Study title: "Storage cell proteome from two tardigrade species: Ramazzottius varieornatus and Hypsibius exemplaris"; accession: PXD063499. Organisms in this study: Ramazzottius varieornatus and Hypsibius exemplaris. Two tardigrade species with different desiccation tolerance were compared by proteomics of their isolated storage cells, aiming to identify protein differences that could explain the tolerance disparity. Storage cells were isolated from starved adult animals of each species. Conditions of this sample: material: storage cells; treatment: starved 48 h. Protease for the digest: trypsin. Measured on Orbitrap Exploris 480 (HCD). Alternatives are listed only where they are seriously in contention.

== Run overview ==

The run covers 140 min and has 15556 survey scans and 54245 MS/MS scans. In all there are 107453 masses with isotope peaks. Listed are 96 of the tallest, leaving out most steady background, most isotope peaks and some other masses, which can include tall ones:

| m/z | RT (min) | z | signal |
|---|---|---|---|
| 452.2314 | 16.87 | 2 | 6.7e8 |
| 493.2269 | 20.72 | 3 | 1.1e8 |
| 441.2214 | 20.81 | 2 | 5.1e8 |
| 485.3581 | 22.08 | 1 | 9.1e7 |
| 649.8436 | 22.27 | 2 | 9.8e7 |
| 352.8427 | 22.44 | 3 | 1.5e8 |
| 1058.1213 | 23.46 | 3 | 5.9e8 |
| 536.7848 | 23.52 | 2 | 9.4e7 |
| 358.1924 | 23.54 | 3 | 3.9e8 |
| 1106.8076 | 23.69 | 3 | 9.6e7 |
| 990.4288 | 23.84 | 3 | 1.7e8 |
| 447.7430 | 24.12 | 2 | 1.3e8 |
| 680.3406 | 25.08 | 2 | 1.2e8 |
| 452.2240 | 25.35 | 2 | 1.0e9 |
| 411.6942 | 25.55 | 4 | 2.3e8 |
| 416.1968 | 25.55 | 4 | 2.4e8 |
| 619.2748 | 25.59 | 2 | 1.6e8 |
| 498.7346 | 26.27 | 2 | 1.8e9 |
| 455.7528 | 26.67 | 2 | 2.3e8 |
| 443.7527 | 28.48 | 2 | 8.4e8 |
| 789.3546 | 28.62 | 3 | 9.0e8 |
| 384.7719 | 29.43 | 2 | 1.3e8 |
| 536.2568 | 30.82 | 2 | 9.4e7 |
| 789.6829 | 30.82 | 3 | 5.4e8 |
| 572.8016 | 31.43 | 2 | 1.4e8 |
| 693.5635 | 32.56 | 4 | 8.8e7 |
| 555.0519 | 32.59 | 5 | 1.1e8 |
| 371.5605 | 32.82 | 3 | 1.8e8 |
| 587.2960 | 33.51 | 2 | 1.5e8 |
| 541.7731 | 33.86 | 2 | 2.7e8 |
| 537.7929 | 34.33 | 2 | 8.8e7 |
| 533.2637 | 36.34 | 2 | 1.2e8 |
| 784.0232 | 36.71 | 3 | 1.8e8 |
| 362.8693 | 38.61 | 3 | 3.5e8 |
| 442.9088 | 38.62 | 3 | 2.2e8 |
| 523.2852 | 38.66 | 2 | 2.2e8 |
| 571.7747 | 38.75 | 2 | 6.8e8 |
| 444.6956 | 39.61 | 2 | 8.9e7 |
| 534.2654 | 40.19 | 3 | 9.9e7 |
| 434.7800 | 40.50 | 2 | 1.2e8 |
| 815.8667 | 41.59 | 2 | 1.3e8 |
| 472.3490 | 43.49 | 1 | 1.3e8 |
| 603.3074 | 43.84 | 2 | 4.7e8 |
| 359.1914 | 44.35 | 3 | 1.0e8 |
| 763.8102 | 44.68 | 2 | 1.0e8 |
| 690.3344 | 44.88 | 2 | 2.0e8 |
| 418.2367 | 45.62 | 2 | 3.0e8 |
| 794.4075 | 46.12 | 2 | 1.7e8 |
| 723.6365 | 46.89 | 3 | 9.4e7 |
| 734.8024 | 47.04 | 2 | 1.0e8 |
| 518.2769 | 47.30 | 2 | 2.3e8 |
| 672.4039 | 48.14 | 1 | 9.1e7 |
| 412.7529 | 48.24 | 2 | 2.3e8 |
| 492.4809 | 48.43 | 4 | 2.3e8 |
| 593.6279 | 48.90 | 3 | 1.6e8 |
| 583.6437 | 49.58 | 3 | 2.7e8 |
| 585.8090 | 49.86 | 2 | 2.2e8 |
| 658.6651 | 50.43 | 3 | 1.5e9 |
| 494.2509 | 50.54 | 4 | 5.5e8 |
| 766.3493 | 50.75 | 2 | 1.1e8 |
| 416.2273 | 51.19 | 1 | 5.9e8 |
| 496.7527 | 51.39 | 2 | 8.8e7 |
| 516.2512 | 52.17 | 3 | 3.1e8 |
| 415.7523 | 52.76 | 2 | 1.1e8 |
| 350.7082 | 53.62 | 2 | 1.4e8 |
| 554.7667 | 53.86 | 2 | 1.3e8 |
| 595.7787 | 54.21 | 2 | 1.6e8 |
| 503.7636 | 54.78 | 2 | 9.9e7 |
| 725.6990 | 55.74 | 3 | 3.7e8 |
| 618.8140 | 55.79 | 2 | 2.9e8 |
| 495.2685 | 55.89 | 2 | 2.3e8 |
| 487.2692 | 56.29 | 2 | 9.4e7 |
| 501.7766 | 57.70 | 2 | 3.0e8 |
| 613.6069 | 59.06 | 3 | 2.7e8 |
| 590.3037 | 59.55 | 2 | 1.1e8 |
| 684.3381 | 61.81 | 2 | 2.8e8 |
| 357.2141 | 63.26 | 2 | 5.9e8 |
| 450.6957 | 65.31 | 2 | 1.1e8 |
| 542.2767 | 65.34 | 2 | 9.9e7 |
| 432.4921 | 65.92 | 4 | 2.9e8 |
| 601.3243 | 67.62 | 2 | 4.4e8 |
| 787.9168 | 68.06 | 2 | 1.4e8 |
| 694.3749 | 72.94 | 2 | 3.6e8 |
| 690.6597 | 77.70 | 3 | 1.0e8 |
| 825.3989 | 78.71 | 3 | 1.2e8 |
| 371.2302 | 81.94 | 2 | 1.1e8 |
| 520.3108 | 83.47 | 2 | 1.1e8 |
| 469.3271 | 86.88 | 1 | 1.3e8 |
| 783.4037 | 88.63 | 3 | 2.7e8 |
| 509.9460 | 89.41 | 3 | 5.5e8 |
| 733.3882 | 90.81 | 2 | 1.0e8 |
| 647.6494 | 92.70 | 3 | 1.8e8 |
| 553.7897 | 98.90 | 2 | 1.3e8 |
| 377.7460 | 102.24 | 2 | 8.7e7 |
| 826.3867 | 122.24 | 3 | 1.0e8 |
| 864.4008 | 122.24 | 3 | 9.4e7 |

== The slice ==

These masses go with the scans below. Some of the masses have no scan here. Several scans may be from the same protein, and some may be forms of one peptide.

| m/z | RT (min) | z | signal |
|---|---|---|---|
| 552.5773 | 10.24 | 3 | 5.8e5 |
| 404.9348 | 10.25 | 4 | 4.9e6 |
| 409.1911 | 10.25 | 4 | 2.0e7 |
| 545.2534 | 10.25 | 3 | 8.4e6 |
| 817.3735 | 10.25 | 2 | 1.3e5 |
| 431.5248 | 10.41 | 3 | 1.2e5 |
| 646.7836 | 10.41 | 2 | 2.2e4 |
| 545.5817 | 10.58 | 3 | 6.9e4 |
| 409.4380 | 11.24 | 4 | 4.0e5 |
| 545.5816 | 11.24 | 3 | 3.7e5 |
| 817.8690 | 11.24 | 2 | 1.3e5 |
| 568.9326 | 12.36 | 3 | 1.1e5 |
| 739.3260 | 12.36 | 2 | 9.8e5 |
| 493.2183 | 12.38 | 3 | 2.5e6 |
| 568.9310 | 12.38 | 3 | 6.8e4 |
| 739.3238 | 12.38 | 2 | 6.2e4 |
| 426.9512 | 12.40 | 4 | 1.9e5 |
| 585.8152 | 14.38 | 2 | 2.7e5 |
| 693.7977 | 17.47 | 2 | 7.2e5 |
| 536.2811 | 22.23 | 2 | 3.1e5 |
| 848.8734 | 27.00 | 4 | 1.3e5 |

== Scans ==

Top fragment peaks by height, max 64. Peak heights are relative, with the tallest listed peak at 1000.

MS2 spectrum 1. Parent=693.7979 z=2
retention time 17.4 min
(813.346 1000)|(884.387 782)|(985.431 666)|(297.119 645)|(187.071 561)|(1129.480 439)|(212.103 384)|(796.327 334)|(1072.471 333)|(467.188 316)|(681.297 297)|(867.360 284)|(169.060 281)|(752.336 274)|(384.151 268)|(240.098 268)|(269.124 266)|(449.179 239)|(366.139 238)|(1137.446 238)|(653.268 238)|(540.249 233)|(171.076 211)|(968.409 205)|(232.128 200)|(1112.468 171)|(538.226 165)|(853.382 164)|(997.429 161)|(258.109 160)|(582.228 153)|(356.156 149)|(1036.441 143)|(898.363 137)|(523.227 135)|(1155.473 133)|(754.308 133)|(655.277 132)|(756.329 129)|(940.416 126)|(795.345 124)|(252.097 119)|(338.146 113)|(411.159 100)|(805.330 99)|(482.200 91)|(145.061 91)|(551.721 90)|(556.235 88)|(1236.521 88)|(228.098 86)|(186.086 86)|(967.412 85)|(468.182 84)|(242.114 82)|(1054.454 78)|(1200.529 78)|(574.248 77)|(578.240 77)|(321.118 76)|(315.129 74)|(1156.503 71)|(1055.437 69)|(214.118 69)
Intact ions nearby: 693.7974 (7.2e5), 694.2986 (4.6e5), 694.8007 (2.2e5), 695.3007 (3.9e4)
Candidates, best first:
- EGAGSTAGTDHGNVN (99%)
Source protein: Glycine zipper domain-containing protein (RvY_13337-1, A0A1D1VW31)
Annotation: y2 at 232.128; y5 at 540.249; y6 at 655.277; y7 at 756.329; y8 at 813.346; y9 at 884.387; y10 at 985.431; y11 at 1072.471; y12 at 1129.480; y13 at 1200.529; b2 at 187.071; b3 at 258.109; b4 at 315.129; b7 at 574.248; b13 at 1155.473; b13 2+ at 578.240; y2-H2O at 214.118; y5-NH3 at 523.227; y8-H2O at 795.345; y8-NH3 at 796.327; y9-NH3 at 867.360; y10-H2O at 967.412; y10-NH3 at 968.409; y11-H2O at 1054.454; y11-NH3 at 1055.437; y12-NH3 at 1112.468; b2-H2O at 169.060; b3-H2O at 240.098; b4-H2O at 297.119; b5-H2O at 384.151; b7-H2O at 556.235; b13-H2O at 1137.446; b14-H2O at 1236.521; int(GS) at 145.061; int(GAG) at 186.086

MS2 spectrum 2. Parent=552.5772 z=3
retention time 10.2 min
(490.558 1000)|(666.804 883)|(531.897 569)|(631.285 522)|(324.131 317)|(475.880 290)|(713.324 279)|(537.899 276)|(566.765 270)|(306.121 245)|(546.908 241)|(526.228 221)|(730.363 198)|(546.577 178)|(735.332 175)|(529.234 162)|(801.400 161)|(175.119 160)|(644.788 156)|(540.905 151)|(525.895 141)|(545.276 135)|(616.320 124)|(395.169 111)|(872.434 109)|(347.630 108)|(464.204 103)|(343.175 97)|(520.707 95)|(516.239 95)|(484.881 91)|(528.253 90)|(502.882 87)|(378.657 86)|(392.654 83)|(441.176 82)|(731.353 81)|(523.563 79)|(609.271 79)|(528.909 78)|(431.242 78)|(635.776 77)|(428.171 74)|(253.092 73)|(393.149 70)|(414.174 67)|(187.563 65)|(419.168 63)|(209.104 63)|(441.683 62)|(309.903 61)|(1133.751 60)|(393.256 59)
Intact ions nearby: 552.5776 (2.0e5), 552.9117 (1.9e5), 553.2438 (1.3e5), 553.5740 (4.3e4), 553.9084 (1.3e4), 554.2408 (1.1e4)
Candidates, best first: no reliable match

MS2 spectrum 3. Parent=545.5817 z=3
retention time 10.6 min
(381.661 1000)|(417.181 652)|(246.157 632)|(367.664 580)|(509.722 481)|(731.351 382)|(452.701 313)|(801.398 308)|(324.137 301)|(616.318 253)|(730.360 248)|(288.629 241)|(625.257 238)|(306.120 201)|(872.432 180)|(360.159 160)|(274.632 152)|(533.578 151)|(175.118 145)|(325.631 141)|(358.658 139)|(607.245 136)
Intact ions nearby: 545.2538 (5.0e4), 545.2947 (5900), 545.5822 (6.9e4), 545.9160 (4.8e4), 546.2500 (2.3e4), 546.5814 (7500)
Candidates, best first:
- ADHAETHAANANANAR picked at isotope +1 (85%)
- ADHAETHAANANAN[+0.9840]AR (5%)
Deamidation and a 13C precursor both add about 1 Da.
Source protein: Glycine zipper domain-containing protein (RvY_13337-1, A0A1D1VW31)
Annotation under the best match: y1 at 175.118; y2 at 246.157; y6 at 616.318; y7 at 730.360; y8 at 801.398; y9 at 872.432; b6 at 625.257; b7 2+ at 381.661; b8 2+ at 417.181; b9 2+ at 452.701; b10 2+ at 509.722; b3-H2O at 306.120; b6-H2O at 607.245

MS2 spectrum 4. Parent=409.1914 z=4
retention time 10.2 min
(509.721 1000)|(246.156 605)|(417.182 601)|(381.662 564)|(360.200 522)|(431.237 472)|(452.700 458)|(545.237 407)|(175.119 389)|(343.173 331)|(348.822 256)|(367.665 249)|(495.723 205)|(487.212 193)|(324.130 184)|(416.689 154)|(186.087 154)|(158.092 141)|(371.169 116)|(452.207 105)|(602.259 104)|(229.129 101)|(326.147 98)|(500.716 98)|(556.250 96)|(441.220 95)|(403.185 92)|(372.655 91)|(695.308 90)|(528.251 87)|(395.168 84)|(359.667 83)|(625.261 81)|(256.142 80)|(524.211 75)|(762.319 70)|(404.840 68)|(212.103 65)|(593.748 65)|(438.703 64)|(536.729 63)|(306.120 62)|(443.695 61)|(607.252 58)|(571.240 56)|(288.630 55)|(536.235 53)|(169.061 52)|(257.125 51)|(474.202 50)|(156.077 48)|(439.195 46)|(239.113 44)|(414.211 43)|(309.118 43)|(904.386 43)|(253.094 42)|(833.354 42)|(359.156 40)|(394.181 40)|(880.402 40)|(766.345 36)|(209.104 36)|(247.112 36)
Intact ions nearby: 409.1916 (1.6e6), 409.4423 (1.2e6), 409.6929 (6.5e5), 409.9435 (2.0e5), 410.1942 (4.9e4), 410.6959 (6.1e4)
Candidates, best first:
- ADHAETHAANANANAR (99%)
Source protein: Glycine zipper domain-containing protein (RvY_13337-1, A0A1D1VW31)
Annotation: y1 at 175.119; y2 at 246.156; y3 at 360.200; y4 at 431.237; b3 at 324.130; b4 at 395.168; b5 at 524.211; b6 at 625.261; b7 at 762.319; b7 2+ at 381.662; b8 at 833.354; b8 2+ at 417.182; b9 at 904.386; b9 2+ at 452.700; b10 2+ at 509.721; b11 2+ at 545.237; b12 2+ at 602.259; b15 3+ at 487.212; y1-NH3 at 158.092; y2-NH3 at 229.129; y3-NH3 at 343.173; y4-NH3 at 414.211; y5-NH3 at 528.251; b2-H2O at 169.061; b3-H2O at 306.120; b6-H2O at 607.252; b7-H2O 2+ at 372.655; b9-H2O 2+ at 443.695; b10-H2O 2+ at 500.716; b11-H2O 2+ at 536.235; b11-NH3 2+ at 536.729; b12-NH3 2+ at 593.748; int(AN) at 186.087; int(HA) at 209.104; int(TH) at 239.113; int(DH) at 253.094; int(AAN) at 257.125; int(ANAN) at 371.169; int(HAAN) at 394.181; int(HAET) at 439.195

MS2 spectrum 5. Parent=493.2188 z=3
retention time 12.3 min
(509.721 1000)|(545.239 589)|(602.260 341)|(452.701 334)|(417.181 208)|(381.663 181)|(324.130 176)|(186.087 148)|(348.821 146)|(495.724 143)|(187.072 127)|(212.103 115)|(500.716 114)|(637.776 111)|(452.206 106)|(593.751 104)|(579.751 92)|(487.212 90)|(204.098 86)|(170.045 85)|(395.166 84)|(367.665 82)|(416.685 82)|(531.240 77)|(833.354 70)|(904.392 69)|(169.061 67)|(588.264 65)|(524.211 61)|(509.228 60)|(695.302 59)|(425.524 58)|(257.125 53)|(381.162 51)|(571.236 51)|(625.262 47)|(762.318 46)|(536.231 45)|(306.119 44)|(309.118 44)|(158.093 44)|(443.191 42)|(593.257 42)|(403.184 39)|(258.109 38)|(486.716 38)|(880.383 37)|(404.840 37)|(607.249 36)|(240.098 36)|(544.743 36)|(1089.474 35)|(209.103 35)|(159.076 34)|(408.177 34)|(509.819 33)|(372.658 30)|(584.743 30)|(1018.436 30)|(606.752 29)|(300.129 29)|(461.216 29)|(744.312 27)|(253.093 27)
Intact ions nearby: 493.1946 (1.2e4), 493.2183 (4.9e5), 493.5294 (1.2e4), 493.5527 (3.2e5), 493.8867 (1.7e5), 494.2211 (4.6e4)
Against scan 4, this peptide measures about 156.10 Da lighter. Recurring here: scan 4's b7 2+, b8, b8 2+, b9, b9 2+, b10 2+, b11 2+ and b12 2+. Shifted by that mass: scan 4's y3 to 204.098 (y2 here).
Candidates, best first:
- ADHAETHAANANANA (99%)
Source protein: Glycine zipper domain-containing protein (RvY_13337-1, A0A1D1VW31)
Annotation: y2 at 204.098; b2 at 187.072; b3 at 324.130; b4 at 395.166; b5 at 524.211; b6 at 625.262; b7 at 762.318; b7 2+ at 381.663; b8 at 833.354; b8 2+ at 417.181; b9 at 904.392; b9 2+ at 452.701; b10 at 1018.436; b10 2+ at 509.721; b11 at 1089.474; b11 2+ at 545.239; b12 2+ at 602.260; b13 2+ at 637.776; y2-H2O at 186.087; y3-H2O at 257.125; y3-NH3 at 258.109; y5-NH3 at 443.191; b2-H2O at 169.061; b3-H2O at 306.119; b6-H2O at 607.249; b7-H2O at 744.312; b7-H2O 2+ at 372.658; b8-H2O 2+ at 408.177; b10-H2O 2+ at 500.716; b11-H2O 2+ at 536.231; b12-H2O 2+ at 593.257; b12-NH3 2+ at 593.751; a2 at 159.076; precursor-H2O 3+ at 487.212; int(HA) at 209.103; int(DH) at 253.093; int(NAN) at 300.129

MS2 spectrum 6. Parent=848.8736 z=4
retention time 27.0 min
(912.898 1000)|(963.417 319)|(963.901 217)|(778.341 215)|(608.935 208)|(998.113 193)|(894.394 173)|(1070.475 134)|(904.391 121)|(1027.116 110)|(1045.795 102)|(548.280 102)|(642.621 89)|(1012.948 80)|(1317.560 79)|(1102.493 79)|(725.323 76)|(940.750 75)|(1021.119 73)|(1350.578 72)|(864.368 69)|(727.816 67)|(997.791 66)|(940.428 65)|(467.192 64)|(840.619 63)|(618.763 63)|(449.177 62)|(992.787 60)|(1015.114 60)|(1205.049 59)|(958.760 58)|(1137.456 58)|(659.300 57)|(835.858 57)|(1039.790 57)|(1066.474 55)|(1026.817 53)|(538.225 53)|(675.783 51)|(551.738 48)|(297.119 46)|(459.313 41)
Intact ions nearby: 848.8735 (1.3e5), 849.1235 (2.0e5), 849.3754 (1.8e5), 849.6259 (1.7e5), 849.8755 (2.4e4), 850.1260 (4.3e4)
Candidates, best first:
- EGAGSTAGTDHGNVNVTPGDTHSQHASSGN[+0.9840]GSSAAR (85%)
Source protein: Glycine zipper domain-containing protein (RvY_13337-1, A0A1D1VW31)
Annotation: y6 at 548.280; y10 at 894.394; y12 at 1102.493; y12 2+ at 551.738; y14 at 1317.560; y14 2+ at 659.300; y15 2+ at 727.816; y16 2+ at 778.341; y17 2+ at 835.858; y18 2+ at 864.368; y19 2+ at 912.898; y19 3+ at 608.935; y20 2+ at 963.417; y20 3+ at 642.621; y21 2+ at 1012.948; y25 2+ at 1205.049; y29 3+ at 940.428; y31 3+ at 997.791; y33 3+ at 1045.795; y19-NH3 2+ at 904.391; b4-H2O at 297.119; b13-H2O at 1137.456; b14-H2O 2+ at 618.763; b15-H2O at 1350.578; b15-H2O 2+ at 675.783; b16-H2O 2+ at 725.323

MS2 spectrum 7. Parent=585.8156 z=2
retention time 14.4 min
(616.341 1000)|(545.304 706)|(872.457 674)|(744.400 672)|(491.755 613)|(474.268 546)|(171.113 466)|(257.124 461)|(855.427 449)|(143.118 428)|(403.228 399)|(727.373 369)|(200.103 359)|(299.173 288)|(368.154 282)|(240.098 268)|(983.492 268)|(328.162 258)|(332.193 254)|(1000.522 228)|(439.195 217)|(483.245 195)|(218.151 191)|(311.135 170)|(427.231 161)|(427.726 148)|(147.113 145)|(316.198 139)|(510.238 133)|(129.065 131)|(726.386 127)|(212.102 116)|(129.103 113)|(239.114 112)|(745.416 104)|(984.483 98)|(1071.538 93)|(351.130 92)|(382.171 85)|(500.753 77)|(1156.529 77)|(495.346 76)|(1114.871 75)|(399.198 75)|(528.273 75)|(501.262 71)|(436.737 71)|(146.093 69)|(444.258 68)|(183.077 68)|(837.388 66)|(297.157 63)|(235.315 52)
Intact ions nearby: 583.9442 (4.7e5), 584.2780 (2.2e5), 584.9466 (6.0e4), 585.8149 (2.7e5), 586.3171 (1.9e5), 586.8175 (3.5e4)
Candidates, best first:
- VAQQQAAAANAK (99%)
Source protein: Glycine zipper domain-containing protein (RvY_13337-1, A0A1D1VW31)
Annotation: y1 at 147.113; y2 at 218.151; y3 at 332.193; y4 at 403.228; y5 at 474.268; y6 at 545.304; y7 at 616.341; y8 at 744.400; y9 at 872.457; y9 2+ at 436.737; y10 at 1000.522; b2 at 171.113; b3 at 299.173; b4 at 427.231; y1-H2O at 129.103; y6-NH3 at 528.273; y8-NH3 at 727.373; y9-NH3 at 855.427; y10-NH3 at 983.492; a2 at 143.118; int(AQ) at 200.103; int(QQ) at 257.124; int(AQQ) at 328.162; int(QQAA) at 399.198

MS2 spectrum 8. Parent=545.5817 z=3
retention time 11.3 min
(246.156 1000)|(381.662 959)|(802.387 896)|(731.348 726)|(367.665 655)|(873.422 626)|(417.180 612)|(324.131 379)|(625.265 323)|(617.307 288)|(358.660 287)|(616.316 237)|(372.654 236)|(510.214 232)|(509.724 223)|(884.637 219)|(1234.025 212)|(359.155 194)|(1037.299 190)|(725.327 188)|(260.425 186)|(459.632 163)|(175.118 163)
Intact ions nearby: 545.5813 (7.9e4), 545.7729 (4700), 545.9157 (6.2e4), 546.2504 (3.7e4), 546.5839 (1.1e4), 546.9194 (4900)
Compared with scan 4, this peptide measures about 0.99 Da heavier. Shared peaks include that scan's b3, b6, b7 2+, b8 2+, b10 2+, y1 and y2.
Candidates, best first:
- ADHAETHAANANAN[+0.9840]AR (90%)
- ADHAETHAAN[+0.9840]ANANAR (5%)
The doubt is over which residue is modified.
Source protein: Glycine zipper domain-containing protein (RvY_13337-1, A0A1D1VW31)
Annotation under the best match: y1 at 175.118; y2 at 246.156; y6 at 617.307; y7 at 731.348; y8 at 802.387; y9 at 873.422; b3 at 324.131; b6 at 625.265; b7 2+ at 381.662; b8 2+ at 417.180; b10 2+ at 509.724; b7-H2O 2+ at 372.654

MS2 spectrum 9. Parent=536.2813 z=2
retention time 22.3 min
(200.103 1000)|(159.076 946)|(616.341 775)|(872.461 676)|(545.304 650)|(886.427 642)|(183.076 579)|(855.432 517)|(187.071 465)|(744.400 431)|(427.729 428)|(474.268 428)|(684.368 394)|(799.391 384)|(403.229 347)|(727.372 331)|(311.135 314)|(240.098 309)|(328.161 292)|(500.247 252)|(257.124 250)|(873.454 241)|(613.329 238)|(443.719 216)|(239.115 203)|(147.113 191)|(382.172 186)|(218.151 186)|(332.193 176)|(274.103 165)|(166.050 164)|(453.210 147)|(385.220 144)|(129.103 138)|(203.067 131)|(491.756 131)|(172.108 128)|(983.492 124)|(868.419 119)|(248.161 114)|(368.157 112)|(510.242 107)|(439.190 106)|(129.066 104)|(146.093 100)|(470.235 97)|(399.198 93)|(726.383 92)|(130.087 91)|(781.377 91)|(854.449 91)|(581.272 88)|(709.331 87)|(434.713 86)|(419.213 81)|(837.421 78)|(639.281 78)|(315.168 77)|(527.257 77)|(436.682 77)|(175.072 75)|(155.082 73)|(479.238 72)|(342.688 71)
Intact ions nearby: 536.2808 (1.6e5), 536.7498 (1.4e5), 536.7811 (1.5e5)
Relative to scan 7, the neutral mass is about 99.07 Da lighter. The peaks in common include that scan's y2, y3, y4, y5, y6, y7, y8 and y9. Shifted by that mass: scan 7's b3 to 200.103 (b2 here), b4 to 328.161 (b3 here).
Candidates, best first:
- AQQQAAAANAK (99%)
Source protein: Glycine zipper domain-containing protein (RvY_13337-1, A0A1D1VW31)
Annotation: y1 at 147.113; y2 at 218.151; y3 at 332.193; y4 at 403.229; y5 at 474.268; y6 at 545.304; y7 at 616.341; y8 at 744.400; y9 at 872.461; b2 at 200.103; b3 at 328.161; b5 at 527.257; y1-H2O at 129.103; y1-NH3 at 130.087; y3-NH3 at 315.168; y4-H2O at 385.220; y8-NH3 at 727.372; y9-NH3 at 855.432; y10-NH3 at 983.492; b2-NH3 at 183.076; b3-NH3 at 311.135; b4-NH3 at 439.190; b6-NH3 at 581.272; a2 at 172.108; int(QQ) at 257.124; int(QQAA) at 399.198

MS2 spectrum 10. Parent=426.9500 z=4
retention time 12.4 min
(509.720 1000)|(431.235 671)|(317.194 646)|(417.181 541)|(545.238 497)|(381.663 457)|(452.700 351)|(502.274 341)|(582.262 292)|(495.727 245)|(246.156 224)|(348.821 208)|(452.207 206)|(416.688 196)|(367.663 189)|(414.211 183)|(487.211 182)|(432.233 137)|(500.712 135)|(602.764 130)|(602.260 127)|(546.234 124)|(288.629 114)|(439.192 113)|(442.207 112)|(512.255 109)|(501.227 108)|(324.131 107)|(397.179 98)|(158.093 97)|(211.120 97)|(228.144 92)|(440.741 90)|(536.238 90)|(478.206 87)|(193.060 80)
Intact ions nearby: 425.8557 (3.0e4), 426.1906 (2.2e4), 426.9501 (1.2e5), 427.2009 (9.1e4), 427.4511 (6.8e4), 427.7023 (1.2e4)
Compared with scan 4, this peptide measures about 71.03 Da heavier. Recurring here: that scan's b3, b7 2+, b8 2+, b9 2+, b10 2+, b11 2+, b12 2+ and b15 3+. Moved by the same mass: scan 4's y1 to 246.156 (y2 here), y2 to 317.194 (y3 here), y3 to 431.235 (y4 here), y4 to 502.274 (y5 here).
Candidates, best first:
- ADHAETHAANANANARA (99%)
Source protein: Glycine zipper domain-containing protein (RvY_13337-1, A0A1D1VW31)
Annotation: y2 at 246.156; y3 at 317.194; y4 at 431.235; y5 at 502.274; b3 at 324.131; b7 2+ at 381.663; b8 2+ at 417.181; b9 2+ at 452.700; b10 2+ at 509.720; b11 2+ at 545.238; b12 2+ at 602.260; b15 3+ at 487.211; y2-H2O at 228.144; y4-NH3 at 414.211; b10-H2O 2+ at 500.712; b11-H2O 2+ at 536.238; int(HAET) at 439.192; b12 2+ M+1 at 602.764

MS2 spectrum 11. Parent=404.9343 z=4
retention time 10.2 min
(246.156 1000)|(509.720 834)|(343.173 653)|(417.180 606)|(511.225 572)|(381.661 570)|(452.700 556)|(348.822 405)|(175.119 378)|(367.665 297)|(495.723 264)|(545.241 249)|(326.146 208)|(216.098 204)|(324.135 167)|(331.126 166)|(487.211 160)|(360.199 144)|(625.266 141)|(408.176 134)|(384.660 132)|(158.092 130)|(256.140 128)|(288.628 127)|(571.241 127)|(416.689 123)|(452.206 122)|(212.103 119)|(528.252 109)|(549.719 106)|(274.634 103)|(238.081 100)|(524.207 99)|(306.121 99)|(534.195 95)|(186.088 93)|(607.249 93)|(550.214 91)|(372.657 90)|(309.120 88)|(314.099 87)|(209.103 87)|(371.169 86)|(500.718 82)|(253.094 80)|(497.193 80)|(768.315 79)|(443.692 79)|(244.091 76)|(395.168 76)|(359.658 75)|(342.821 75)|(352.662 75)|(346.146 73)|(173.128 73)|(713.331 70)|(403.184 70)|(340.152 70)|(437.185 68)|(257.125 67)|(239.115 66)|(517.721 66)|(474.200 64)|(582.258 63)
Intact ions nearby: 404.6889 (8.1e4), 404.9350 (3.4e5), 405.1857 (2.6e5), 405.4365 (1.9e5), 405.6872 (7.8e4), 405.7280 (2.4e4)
Relative to scan 4, this peptide measures about 17.03 Da lighter. The peaks in common include that scan's b6, b7 2+, b8 2+, b9 2+, b10 2+, b11 2+, y1 and y2. Shifted by that mass: scan 4's y3 to 343.173.
Candidates, best first:
- ADHAETHAANANAN[-17.0265]AR (55%)
- ADHAETHAANAN[-17.0265]ANAR (15%)
The doubt is over which residue is modified.
Source protein: Glycine zipper domain-containing protein (RvY_13337-1, A0A1D1VW31), if the peptide is right
Annotation under the best match: y1 at 175.119; y2 at 246.156; y3 at 343.173; y5 at 528.252; y7 at 713.331; b3 at 324.135; b4 at 395.168; b5 at 524.207; b6 at 625.266; b7 2+ at 381.661; b8 2+ at 417.180; b9 2+ at 452.700; b10 2+ at 509.720; b10 3+ at 340.152; b11 2+ at 545.241; y1-NH3 at 158.092; y3-NH3 at 326.146; y5-NH3 at 511.225; y6-NH3 at 582.258; b3-H2O at 306.121; b6-H2O at 607.249; b7-H2O 2+ at 372.657; b8-H2O 2+ at 408.176; b9-H2O 2+ at 443.692; b10-H2O 2+ at 500.718; int(AN) at 186.088; int(HA) at 209.103; int(TH) at 239.115; int(DH) at 253.094; int(AAN) at 257.125; int(ANAN) at 371.169

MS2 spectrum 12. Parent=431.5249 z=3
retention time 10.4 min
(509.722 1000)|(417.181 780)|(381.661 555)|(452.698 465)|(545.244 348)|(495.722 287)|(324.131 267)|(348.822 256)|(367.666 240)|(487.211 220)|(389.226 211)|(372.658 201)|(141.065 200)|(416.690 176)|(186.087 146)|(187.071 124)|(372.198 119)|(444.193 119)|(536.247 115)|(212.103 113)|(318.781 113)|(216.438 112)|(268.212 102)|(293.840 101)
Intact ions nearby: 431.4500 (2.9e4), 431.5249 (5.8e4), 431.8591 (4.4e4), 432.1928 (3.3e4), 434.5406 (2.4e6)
Compared with scan 5, this peptide measures about 185.08 Da lighter. Shared peaks include that scan's b2, b3, b7 2+, b8 2+, b9 2+, b10 2+ and b11 2+.
Candidates, best first:
- ADHAETHAANANA (99%)
Source protein: Glycine zipper domain-containing protein (RvY_13337-1, A0A1D1VW31)
Annotation: b2 at 187.071; b3 at 324.131; b7 2+ at 381.661; b8 2+ at 417.181; b9 2+ at 452.698; b10 2+ at 509.722; b11 2+ at 545.244; y2-H2O at 186.087; b7-H2O 2+ at 372.658

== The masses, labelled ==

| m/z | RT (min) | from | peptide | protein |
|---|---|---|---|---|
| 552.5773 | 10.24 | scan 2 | unlabelled | - |
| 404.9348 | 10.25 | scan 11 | ADHAETHAANANAN[-17.0265]AR (uncertain) | Glycine zipper domain-containing protein (A0A1D1VW31), if the peptide is right |
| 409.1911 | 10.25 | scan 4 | ADHAETHAANANANAR | Glycine zipper domain-containing protein (A0A1D1VW31) |
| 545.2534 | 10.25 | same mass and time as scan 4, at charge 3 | ADHAETHAANANANAR | Glycine zipper domain-containing protein (A0A1D1VW31) |
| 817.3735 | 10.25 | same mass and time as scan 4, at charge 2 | ADHAETHAANANANAR | Glycine zipper domain-containing protein (A0A1D1VW31) |
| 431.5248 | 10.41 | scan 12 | ADHAETHAANANA | Glycine zipper domain-containing protein (A0A1D1VW31) |
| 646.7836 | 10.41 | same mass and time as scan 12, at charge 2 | ADHAETHAANANA | Glycine zipper domain-containing protein (A0A1D1VW31) |
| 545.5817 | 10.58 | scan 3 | ADHAETHAANANANAR picked at isotope +1 | Glycine zipper domain-containing protein (A0A1D1VW31) |
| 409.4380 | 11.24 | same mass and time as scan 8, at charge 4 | ADHAETHAANANAN[+0.9840]AR (site uncertain) | Glycine zipper domain-containing protein (A0A1D1VW31) |
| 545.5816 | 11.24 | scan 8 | ADHAETHAANANAN[+0.9840]AR (site uncertain) | Glycine zipper domain-containing protein (A0A1D1VW31) |
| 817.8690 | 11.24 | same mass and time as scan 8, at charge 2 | ADHAETHAANANAN[+0.9840]AR (site uncertain) | Glycine zipper domain-containing protein (A0A1D1VW31) |
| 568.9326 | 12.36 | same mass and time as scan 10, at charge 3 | ADHAETHAANANANARA | Glycine zipper domain-containing protein (A0A1D1VW31) |
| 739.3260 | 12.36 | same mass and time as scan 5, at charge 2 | ADHAETHAANANANA | Glycine zipper domain-containing protein (A0A1D1VW31) |
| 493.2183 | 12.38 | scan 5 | ADHAETHAANANANA | Glycine zipper domain-containing protein (A0A1D1VW31) |
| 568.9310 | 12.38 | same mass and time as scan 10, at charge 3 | ADHAETHAANANANARA | Glycine zipper domain-containing protein (A0A1D1VW31) |
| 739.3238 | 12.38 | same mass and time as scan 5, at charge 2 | ADHAETHAANANANA | Glycine zipper domain-containing protein (A0A1D1VW31) |
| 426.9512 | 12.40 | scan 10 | ADHAETHAANANANARA | Glycine zipper domain-containing protein (A0A1D1VW31) |
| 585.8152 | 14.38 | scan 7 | VAQQQAAAANAK | Glycine zipper domain-containing protein (A0A1D1VW31) |
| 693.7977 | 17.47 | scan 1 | EGAGSTAGTDHGNVN | Glycine zipper domain-containing protein (A0A1D1VW31) |
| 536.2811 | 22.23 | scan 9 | AQQQAAAANAK | Glycine zipper domain-containing protein (A0A1D1VW31) |
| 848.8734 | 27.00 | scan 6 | EGAGSTAGTDHGNVNVTPGDTHSQHASSGN[+0.9840]GSSAAR | Glycine zipper domain-containing protein (A0A1D1VW31) |

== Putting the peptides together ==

- Scans 1, 3, 4, 5, 6, 7, 8, 9, 10 and 12: 8 peptides of Glycine zipper domain-containing protein (RvY_13337-1, A0A1D1VW31). These scans cover residues 72-100 and 151-186 of its 314 residues. Scan 11 may belong here too.